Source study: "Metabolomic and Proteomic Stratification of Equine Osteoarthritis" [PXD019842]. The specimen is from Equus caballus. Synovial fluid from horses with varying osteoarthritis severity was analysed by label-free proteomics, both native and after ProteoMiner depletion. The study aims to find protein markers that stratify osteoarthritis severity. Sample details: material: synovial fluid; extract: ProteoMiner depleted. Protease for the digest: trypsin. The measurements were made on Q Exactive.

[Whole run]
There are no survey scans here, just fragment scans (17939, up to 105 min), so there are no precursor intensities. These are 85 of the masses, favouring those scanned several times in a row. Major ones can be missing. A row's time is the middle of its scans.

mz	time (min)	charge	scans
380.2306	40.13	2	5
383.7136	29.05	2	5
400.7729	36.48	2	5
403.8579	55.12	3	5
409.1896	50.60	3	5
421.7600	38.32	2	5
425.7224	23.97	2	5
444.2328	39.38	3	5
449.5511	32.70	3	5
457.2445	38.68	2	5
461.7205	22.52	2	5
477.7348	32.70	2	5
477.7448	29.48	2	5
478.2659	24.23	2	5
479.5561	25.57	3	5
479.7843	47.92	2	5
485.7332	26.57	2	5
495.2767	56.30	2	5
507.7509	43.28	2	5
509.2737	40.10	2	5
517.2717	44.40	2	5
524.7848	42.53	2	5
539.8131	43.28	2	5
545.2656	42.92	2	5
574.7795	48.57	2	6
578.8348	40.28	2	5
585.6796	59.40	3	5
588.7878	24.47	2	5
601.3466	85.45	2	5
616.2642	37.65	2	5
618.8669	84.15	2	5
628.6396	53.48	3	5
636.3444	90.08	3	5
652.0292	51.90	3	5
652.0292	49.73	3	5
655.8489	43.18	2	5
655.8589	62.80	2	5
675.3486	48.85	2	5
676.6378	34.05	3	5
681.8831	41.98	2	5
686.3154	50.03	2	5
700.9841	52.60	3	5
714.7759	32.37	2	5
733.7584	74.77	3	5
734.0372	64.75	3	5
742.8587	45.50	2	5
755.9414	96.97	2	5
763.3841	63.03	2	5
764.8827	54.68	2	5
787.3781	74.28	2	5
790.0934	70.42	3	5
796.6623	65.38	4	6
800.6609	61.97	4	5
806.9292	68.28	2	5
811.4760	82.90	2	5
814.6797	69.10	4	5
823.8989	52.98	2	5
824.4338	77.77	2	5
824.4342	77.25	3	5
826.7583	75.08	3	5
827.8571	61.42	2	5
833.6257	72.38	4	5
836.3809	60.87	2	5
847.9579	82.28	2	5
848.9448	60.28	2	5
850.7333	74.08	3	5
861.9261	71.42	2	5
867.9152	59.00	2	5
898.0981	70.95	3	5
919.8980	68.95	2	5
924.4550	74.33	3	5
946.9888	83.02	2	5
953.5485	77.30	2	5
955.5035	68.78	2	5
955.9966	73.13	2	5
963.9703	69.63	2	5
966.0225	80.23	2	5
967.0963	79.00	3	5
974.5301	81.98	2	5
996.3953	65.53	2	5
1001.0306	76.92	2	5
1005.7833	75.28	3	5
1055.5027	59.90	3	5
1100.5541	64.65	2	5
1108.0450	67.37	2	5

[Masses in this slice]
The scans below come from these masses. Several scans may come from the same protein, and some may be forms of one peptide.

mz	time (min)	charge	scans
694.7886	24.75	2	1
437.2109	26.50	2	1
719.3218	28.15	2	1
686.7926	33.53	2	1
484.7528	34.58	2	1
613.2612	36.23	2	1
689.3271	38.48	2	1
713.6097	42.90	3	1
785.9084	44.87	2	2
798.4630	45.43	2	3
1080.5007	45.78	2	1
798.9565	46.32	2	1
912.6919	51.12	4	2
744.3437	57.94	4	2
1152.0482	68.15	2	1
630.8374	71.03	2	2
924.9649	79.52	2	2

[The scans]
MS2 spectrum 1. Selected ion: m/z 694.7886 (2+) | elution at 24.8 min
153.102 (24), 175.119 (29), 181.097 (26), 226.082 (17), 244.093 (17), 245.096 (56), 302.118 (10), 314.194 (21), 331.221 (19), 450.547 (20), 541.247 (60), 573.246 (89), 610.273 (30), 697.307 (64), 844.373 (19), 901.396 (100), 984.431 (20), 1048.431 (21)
Sequences that fit:
1) ENPM(+15.99)GFSC(+47.98)QRR - 75%
2) ENP(+15.99)MGFSC(+47.98)QRR - 10%
Localization is not certain.
Fragment ions (first sequence): 175.12: y1, 331.22: y2, 610.27: y4, 697.31: y5, 844.37: y6, 901.40: y7, 1048.43: y8, 573.25: y9++, 244.09: b2, 314.19: y2-NH3, 984.43: y8-CH4SO, 541.25: y9-CH4SO++, 226.08: b2-H2O, 245.10: int(PM(+15.99)), 302.12: int(PM(+15.99)G)

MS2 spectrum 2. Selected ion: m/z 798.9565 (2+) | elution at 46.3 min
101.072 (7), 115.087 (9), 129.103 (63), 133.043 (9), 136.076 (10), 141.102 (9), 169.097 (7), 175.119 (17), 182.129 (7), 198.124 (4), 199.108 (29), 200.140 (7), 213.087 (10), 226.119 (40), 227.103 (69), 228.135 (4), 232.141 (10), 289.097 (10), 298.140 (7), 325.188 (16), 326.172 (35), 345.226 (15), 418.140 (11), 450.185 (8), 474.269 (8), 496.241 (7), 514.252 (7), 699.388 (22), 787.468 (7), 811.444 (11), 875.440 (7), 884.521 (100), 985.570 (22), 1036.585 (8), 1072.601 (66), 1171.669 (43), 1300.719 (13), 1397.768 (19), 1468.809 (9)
Sequences that fit:
1) KAPQ(+0.98)VSTPTLVEIGR - 99%
Fragment ions: 175.12: y1, 232.14: y2, 345.23: y3, 474.27: y4, 787.47: y7, 884.52: y8, 985.57: y9, 1072.60: y10, 1171.67: y11, 1300.72: y12, 1397.77: y13, 699.39: y13++, 1468.81: y14, 200.14: b2, 182.13: b2-H2O, 141.10: int(AP-CO), 169.10: int(AP), 199.11: int(TP), 227.10: int(PQ(+0.98)), 298.14: int(APQ(+0.98)), 326.17: int(PQ(+0.98)V), 514.25: int(PQ(+0.98)VST)

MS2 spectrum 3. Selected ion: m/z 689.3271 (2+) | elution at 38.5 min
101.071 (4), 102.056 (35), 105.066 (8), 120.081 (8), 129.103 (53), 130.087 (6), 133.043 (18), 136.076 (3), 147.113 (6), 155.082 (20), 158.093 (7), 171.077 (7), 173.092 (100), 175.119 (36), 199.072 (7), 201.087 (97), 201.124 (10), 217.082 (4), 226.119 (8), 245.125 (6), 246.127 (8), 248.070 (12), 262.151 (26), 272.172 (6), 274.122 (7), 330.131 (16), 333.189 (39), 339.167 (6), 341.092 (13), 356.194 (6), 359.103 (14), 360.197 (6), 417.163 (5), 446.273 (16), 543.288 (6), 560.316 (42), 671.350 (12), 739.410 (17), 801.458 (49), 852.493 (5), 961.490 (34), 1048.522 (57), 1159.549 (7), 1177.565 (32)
Sequences that fit:
1) AEESC(+57.02)LQNLASR - 99%
Fragment ions: 175.12: y1, 262.15: y2, 333.19: y3, 446.27: y4, 560.32: y5, 801.46: y7, 961.49: y8, 1048.52: y9, 1177.57: y10, 201.09: b2, 330.13: b3, 417.16: b4, 158.09: y1-NH3, 245.13: y2-NH3, 543.29: y5-NH3, 671.35: y6-NH3, 1159.55: y10-H2O, 173.09: a2, 199.07: int(ES-H2O), 217.08: int(ES), 246.13: int(C(+57.02)L-CO), 248.07: int(SC(+57.02)), 274.12: int(C(+57.02)L), 356.19: int(LQN), 101.07: immonium Q, 102.06: immonium E, 133.04: immonium C(cam)

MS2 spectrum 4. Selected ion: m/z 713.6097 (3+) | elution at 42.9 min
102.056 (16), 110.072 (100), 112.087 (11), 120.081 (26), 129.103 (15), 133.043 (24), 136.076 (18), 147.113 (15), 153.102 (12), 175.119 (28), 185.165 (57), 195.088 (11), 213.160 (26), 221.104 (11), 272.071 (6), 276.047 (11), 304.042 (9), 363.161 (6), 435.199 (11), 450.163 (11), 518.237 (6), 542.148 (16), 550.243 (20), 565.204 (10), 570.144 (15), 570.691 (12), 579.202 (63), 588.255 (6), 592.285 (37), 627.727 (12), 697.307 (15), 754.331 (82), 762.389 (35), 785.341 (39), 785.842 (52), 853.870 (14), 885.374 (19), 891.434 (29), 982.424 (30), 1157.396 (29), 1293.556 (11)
Sequences that fit:
1) C(+39.99)C(+57.02)EHGMRENPMGFSC(+57.02)QR - 90%
Fragment ions: 175.12: y1, 550.24: y4, 697.31: y5, 754.33: y6, 885.37: y7, 982.42: y8, 785.34: y13++, 853.87: y14++, 304.04: b2, 570.14: b4, 1157.40: b9, 579.20: b9++, 627.73: b10++, 570.69: b9-NH3++, 276.05: a2, 542.15: a4, 195.09: int(HG), 102.06: immonium E, 110.07: immonium H, 112.09: immonium R-NH3, 120.08: immonium F, 133.04: immonium C(cam), 785.84: y13++ isotope

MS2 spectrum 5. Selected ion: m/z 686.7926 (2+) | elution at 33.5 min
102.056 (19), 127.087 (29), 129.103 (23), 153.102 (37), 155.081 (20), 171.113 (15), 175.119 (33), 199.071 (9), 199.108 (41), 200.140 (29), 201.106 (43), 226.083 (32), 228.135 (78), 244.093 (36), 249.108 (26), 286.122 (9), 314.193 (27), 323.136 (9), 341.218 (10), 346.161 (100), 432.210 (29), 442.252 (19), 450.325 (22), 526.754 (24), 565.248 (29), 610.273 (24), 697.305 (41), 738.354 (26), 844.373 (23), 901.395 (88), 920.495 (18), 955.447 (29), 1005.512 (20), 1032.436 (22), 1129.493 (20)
Sequences that fit:
1) ENPMGFSC(+47.98)QRR - 90%
Fragment ions: 175.12: y1, 610.27: y4, 697.31: y5, 844.37: y6, 901.40: y7, 1032.44: y8, 1129.49: y9, 565.25: y9++, 244.09: b2, 314.19: y2-NH3, 442.25: y3-NH3, 226.08: b2-H2O, 323.14: b3-H2O, 102.06: a1, 286.12: int(PMG)

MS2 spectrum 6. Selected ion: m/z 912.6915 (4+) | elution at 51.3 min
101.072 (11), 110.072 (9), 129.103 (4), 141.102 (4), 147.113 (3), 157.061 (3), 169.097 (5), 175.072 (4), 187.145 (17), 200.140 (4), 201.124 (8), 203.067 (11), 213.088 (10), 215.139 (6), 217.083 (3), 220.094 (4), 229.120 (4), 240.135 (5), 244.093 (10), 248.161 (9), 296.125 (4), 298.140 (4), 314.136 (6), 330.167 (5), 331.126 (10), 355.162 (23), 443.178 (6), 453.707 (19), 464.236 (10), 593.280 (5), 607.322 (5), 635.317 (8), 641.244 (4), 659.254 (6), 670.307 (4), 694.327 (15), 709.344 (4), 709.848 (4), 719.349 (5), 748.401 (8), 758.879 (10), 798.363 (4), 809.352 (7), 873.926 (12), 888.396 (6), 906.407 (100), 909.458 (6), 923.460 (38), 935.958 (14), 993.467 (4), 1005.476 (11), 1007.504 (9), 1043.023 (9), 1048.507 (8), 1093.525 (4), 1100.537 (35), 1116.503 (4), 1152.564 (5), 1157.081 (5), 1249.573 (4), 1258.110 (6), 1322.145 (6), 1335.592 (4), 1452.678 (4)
Sequences that fit:
1) TLDPAHLGQN(+0.98)GVQREEVPAADLSDQVPDTESETK - 90%
2) TLDPAHLGQ(+0.98)NGVQREEVPAADLSDQVPDTESETK - 5%
Localization is not certain.
Fragment ions (first sequence): 147.11: y1, 248.16: y2, 464.24: y4, 593.28: y5, 694.33: y6, 809.35: y7, 906.41: y8, 453.71: y8++, 1005.48: y9, 1335.59: y12, 215.14: b2, 330.17: b3, 635.32: b6, 748.40: b7, 1048.51: b10, 873.93: b16++, 923.46: b17++, 1007.50: b19++, 1043.02: b20++, 1100.54: b21++, 1157.08: b22++, 1258.11: b24++, 1322.15: b25++, 129.10: y1-H2O, 888.40: y8-H2O, 1116.50: y10-NH3, 187.15: a2, 607.32: a6, 141.10: int(PA-CO), 169.10: int(PA), 175.07: int(SD-CO), 201.12: int(LS), 203.07: int(SD), 213.09: int(DP), 217.08: int(DT), 229.12: int(LD), 240.14: int(PAA), 244.09: int(QN(+0.98)), 296.13: int(PDT-H2O), 314.14: int(PDT), 331.13: int(SDQ), 355.16: int(PAAD), 443.18: int(PDTE), 659.25: int(PDTESE), 101.07: immonium Q, 110.07: immonium H

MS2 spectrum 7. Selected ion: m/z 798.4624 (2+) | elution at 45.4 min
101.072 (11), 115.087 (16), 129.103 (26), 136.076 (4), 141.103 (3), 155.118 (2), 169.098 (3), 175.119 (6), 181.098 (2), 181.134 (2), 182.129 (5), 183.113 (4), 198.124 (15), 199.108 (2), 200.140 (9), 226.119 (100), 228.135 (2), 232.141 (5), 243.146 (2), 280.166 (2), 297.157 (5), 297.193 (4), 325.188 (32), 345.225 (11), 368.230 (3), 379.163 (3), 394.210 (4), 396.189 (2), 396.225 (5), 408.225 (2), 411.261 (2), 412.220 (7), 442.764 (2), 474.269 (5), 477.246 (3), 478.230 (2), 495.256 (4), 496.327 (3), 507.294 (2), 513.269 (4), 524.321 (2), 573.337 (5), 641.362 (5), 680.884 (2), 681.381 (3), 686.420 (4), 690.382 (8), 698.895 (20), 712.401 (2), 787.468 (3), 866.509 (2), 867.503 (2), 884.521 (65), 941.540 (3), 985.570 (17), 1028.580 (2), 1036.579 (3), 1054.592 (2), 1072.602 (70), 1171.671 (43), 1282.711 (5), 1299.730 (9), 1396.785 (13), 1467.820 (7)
Relative to scan 2, this peptide measures about 0.99 Da lighter. The peaks in common include scan 2's y2, y3, y4, y7, y8, y9, y10 and y11. Shifted by that mass, divided by the ion's charge: scan 2's y12 to 1299.73, y13 to 1396.79, y13++ to 698.90, y14 to 1467.82.
Sequences that fit:
1) KAPQVSTPTLVEIGR - 99%
Fragment ions: 175.12: y1, 232.14: y2, 345.23: y3, 474.27: y4, 573.34: y5, 686.42: y6, 787.47: y7, 884.52: y8, 442.76: y8++, 985.57: y9, 1072.60: y10, 1171.67: y11, 1299.73: y12, 1396.79: y13, 698.90: y13++, 1467.82: y14, 200.14: b2, 297.19: b3, 524.32: b5, 712.40: b7, 866.51: y8-H2O, 867.50: y8-NH3, 1054.59: y10-H2O, 1282.71: y12-NH3, 641.36: y12-H2O++, 690.38: y13-NH3++, 182.13: b2-H2O, 183.11: b2-NH3, 280.17: b3-NH3, 408.23: b4-NH3, 507.29: b5-NH3, 396.23: b8-H2O++, 496.33: a5, 141.10: int(AP-CO), 169.10: int(AP), 181.10: int(TP-H2O), 198.12: int(PQ-CO), 199.11: int(TP), 226.12: int(PQ), 228.14: int(QV), 297.16: int(APQ), 325.19: int(PQV), 411.26: int(PTLV), 412.22: int(PQVS), 513.27: int(PQVST), 101.07: immonium Q

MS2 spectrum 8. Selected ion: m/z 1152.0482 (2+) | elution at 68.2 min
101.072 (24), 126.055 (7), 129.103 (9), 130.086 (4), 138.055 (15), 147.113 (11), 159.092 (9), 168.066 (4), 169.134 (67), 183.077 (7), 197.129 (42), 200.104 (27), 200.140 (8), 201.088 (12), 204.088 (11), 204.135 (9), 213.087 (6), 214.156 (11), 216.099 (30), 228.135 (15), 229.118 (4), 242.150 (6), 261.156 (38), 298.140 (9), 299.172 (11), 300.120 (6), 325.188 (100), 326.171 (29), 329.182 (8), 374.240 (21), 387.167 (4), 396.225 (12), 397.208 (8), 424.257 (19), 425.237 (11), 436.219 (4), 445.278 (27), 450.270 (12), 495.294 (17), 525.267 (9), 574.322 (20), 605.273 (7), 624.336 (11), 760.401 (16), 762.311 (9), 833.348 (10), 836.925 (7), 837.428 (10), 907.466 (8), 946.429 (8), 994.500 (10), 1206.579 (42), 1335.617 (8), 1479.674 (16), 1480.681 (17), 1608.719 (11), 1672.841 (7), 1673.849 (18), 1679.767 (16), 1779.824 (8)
Sequences that fit:
1) AQ(+0.98)PVQVAEGSEPDSFWEALGGK - 70%
2) AQPVQ(+0.98)VAEGSEPDSFWEALGGK - 20%
Localization is not certain.
Fragment ions (first sequence): 147.11: y1, 204.14: y2, 261.16: y3, 374.24: y4, 445.28: y5, 574.32: y6, 760.40: y7, 907.47: y8, 994.50: y9, 1206.58: y11, 1335.62: y12, 1479.67: y14, 1608.72: y15, 1679.77: y16, 201.09: b2, 298.14: b3, 397.21: b4, 525.27: b5, 624.34: b6, 129.10: y1-H2O, 130.09: y1-NH3, 183.08: b2-H2O, 228.14: int(LGG), 242.15: int(ALG), 299.17: int(QVA), 300.12: int(PDS), 325.19: int(PVQ), 326.17: int(Q(+0.98)PV), 387.17: int(WEA), 424.26: int(PVQV), 495.29: int(PVQVA), 762.31: int(PDSFWE), 101.07: immonium Q, 159.09: immonium W, 1480.68: y14 isotope

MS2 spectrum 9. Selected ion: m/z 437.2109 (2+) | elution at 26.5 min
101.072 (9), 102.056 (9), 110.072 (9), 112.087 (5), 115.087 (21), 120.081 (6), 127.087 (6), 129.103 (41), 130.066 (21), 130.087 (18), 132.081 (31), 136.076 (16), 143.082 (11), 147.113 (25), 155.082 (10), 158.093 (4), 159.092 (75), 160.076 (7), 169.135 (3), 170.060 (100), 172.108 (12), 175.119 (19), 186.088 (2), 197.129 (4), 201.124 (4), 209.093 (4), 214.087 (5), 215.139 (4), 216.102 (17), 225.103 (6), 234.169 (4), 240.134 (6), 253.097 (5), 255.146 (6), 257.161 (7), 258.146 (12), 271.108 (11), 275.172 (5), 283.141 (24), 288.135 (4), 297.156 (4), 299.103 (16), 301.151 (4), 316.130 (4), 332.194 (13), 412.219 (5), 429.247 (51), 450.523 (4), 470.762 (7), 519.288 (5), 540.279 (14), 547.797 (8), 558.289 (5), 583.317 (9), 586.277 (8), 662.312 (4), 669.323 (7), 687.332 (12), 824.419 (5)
Sequences that fit:
1) WEEPGQK - 99%
Fragment ions: 147.11: y1, 275.17: y2, 332.19: y3, 429.25: y4, 558.29: y5, 687.33: y6, 316.13: b2, 129.10: y1-H2O, 130.09: y1-NH3, 257.16: y2-H2O, 258.15: y2-NH3, 412.22: y4-NH3, 540.28: y5-H2O, 669.32: y6-H2O, 288.14: a2, 283.14: int(PGQ), 101.07: immonium Q, 102.06: immonium E, 159.09: immonium W

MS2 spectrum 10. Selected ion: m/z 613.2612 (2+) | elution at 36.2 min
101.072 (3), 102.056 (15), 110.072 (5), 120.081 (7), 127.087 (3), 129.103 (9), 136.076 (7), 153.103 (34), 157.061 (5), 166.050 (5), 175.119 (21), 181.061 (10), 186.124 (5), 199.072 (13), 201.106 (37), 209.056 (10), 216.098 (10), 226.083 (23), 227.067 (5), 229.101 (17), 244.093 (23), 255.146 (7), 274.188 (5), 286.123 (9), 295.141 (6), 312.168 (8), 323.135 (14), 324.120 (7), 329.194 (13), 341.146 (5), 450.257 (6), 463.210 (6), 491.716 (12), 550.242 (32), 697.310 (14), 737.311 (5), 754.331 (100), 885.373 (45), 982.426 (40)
Relative to scan 5, this peptide measures about 147.06 Da lighter. Recurring here: scan 5's b2 and y1. Moved by the same mass: that scan's y4 to 463.21 (y3 here), y5 to 550.24 (y4 here), y6 to 697.31 (y5 here), y7 to 754.33 (y6 here), y8 to 885.37 (y7 here).
Sequences that fit:
1) ENPMGFSC(+57.02)QR - 99%
Fragment ions: 175.12: y1, 463.21: y3, 550.24: y4, 697.31: y5, 754.33: y6, 885.37: y7, 982.43: y8, 491.72: y8++, 244.09: b2, 341.15: b3, 737.31: y6-NH3, 226.08: b2-H2O, 227.07: b2-NH3, 323.14: b3-H2O, 324.12: b3-NH3, 102.06: a1, 216.10: a2, 201.11: int(PM-CO), 229.10: int(PM), 286.12: int(PMG), 101.07: immonium Q, 120.08: immonium F

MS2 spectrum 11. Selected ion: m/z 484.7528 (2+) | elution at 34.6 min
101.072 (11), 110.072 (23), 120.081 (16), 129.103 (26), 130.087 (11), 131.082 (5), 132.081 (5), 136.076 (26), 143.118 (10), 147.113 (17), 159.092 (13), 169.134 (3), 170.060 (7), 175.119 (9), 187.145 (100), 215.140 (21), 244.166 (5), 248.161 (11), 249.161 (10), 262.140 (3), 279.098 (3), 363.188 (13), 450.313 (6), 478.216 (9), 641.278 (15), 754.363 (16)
Sequences that fit:
1) TLIYDDTK - 99%
Fragment ions: 147.11: y1, 248.16: y2, 363.19: y3, 478.22: y4, 641.28: y5, 754.36: y6, 215.14: b2, 129.10: y1-H2O, 130.09: y1-NH3, 187.15: a2, 279.10: int(YD), 136.08: immonium Y

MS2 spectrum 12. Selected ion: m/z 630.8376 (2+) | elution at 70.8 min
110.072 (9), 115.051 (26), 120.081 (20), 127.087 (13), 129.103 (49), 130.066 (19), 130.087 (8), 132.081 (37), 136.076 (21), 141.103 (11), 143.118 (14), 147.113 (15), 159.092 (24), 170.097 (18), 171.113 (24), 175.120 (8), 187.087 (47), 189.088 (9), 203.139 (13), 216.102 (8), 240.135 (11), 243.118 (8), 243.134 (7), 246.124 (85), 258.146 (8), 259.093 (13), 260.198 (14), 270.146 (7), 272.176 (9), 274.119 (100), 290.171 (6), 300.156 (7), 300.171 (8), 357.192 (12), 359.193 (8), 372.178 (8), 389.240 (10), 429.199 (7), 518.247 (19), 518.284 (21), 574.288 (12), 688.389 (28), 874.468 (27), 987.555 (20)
Sequences that fit:
1) SWLWGIEELK - 99%
Fragment ions: 147.11: y1, 260.20: y2, 389.24: y3, 518.28: y4, 688.39: y6, 874.47: y7, 987.56: y8, 274.12: b2, 129.10: y1-H2O, 130.09: y1-NH3, 246.12: a2, 143.12: int(GI-CO), 171.11: int(GI), 243.13: int(IE), 259.09: int(EE), 272.18: int(WL-CO), 300.16: int(GIE), 300.17: int(WL), 357.19: int(LWG), 372.18: int(IEE), 429.20: int(GIEE), 159.09: immonium W

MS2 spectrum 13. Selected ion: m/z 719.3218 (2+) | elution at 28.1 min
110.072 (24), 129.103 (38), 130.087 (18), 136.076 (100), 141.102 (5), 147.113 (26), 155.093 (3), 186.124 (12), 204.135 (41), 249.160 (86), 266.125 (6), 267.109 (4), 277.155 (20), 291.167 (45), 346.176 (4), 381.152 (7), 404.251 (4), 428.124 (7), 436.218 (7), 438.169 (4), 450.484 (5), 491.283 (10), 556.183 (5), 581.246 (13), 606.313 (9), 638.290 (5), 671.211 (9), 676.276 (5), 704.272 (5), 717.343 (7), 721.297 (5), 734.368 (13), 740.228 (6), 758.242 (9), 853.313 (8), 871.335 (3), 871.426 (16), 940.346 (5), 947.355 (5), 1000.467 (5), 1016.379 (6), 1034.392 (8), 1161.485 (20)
Sequences that fit: no confident match

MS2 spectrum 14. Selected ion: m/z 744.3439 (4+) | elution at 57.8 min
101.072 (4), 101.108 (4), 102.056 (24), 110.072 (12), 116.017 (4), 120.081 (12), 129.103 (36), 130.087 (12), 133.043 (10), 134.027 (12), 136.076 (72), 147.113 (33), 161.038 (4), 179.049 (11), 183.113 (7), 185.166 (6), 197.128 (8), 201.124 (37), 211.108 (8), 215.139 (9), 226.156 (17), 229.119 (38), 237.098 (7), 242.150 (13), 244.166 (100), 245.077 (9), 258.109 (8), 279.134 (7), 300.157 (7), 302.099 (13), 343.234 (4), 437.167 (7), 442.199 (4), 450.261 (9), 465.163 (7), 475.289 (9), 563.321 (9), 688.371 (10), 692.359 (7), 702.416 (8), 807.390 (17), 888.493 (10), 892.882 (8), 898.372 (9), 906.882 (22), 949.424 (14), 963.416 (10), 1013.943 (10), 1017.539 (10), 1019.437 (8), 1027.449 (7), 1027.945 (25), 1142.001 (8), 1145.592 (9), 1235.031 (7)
Sequences that fit: no peptide assigned

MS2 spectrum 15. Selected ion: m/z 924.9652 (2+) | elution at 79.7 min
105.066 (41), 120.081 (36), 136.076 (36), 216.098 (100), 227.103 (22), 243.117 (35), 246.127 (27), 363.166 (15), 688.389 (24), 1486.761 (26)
Sequences that fit:
1) SQFPESWLWGIEELK - 60%
Fragment ions: 688.39: y6, 1486.76: y12, 216.10: b2, 363.17: b3, 227.10: int(PE), 120.08: immonium F

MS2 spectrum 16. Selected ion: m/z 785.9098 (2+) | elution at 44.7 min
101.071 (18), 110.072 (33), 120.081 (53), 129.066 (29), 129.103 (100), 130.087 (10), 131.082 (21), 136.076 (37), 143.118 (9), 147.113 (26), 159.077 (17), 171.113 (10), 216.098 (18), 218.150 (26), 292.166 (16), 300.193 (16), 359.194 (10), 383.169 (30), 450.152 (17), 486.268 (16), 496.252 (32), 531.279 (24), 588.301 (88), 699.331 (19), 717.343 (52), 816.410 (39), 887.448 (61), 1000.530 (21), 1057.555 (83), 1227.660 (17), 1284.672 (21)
Sequences that fit:
1) GAGTGGLGLAVEGPSEAK - 99%
Fragment ions: 147.11: y1, 218.15: y2, 531.28: y5, 588.30: y6, 717.34: y7, 816.41: y8, 887.45: y9, 1000.53: y10, 1057.56: y11, 1227.66: y13, 1284.67: y14, 129.07: b2, 129.10: y1-H2O, 130.09: y1-NH3, 699.33: y7-H2O, 383.17: b6-H2O, 496.25: b7-H2O, 101.07: a2, 131.08: int(GT-CO), 143.12: int(GL-CO), 159.08: int(GT), 171.11: int(GL), 216.10: int(GTG)

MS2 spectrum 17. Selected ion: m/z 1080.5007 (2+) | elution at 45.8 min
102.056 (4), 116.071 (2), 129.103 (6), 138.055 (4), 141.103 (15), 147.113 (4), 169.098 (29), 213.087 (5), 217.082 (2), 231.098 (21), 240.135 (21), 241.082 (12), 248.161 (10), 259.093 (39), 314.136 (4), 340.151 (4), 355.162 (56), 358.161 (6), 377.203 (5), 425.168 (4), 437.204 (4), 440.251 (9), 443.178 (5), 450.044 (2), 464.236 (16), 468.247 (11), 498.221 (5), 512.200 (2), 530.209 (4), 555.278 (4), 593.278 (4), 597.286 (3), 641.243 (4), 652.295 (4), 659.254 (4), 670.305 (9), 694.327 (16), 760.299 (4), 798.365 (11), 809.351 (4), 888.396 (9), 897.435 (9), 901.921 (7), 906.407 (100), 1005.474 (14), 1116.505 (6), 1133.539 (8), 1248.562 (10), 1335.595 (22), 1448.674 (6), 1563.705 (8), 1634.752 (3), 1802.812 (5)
Against scan 6, this peptide measures about 1487.75 Da lighter. Shared peaks include that scan's y2, y4, y5, y6, y7, y8, y9 and y12.
Sequences that fit:
1) EEVPAADLSDQVPDTESETK - 99%
Fragment ions: 147.11: y1, 248.16: y2, 377.20: y3, 464.24: y4, 593.28: y5, 694.33: y6, 809.35: y7, 906.41: y8, 1005.47: y9, 1133.54: y10, 1248.56: y11, 1335.60: y12, 1448.67: y13, 1563.71: y14, 1634.75: y15, 901.92: y17++, 259.09: b2, 358.16: b3, 597.29: b6, 129.10: y1-H2O, 888.40: y8-H2O, 1116.51: y10-NH3, 241.08: b2-H2O, 340.15: b3-H2O, 437.20: b4-H2O, 102.06: a1, 231.10: a2, 141.10: int(PA-CO), 169.10: int(PA), 213.09: int(PD), 217.08: int(DT), 240.14: int(PAA), 314.14: int(PDT), 355.16: int(PAAD), 443.18: int(PDTE), 468.25: int(PAADL), 530.21: int(PDTES), 555.28: int(PAADLS), 659.25: int(PDTESE)

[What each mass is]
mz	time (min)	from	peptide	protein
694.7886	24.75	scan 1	ENPM(+15.99)GFSC(+47.98)QRR (site uncertain)	Complement C3 (A0A9L0SDT3)
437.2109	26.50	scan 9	WEEPGQK	Complement C3 (A0A9L0SDT3)
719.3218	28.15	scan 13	unassigned	-
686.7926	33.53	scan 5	ENPMGFSC(+47.98)QRR	Complement C3 (A0A9L0SDT3)
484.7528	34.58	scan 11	TLIYDDTK	a variant or close relative of IGL
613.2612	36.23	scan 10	ENPMGFSC(+57.02)QR	Complement C3 (A0A9L0SDT3)
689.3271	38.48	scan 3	AEESC(+57.02)LQNLASR	APOA2
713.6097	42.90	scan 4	C(+39.99)C(+57.02)EHGMRENPMGFSC(+57.02)QR	Complement C3 (A0A9L0SDT3)
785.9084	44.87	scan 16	GAGTGGLGLAVEGPSEAK	FLNA
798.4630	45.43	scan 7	KAPQVSTPTLVEIGR	ALB
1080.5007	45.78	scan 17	EEVPAADLSDQVPDTESETK	Complement C3 (A0A9L0SDT3)
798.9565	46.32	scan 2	KAPQ(+0.98)VSTPTLVEIGR	ALB
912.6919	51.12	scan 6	TLDPAHLGQN(+0.98)GVQREEVPAADLSDQVPDTESETK (site uncertain)	a variant or close relative of Complement C3 (A0A9L0SDT3)
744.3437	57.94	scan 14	unassigned	-
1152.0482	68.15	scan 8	AQ(+0.98)PVQVAEGSEPDSFWEALGGK (site uncertain)	GSN
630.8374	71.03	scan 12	SWLWGIEELK	a variant or close relative of Complement C3 (A0A9L0SDT3)
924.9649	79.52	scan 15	SQFPESWLWGIEELK (uncertain)	a variant or close relative of Complement C3 (A0A9L0SDT3), if the peptide is right

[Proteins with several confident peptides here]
- Scans 1, 4, 5, 6, 9, 10, 12 and 17: 7 peptides of Complement C3 (C3, A0A9L0SDT3) or of its close relatives. Scan 15 may belong here too.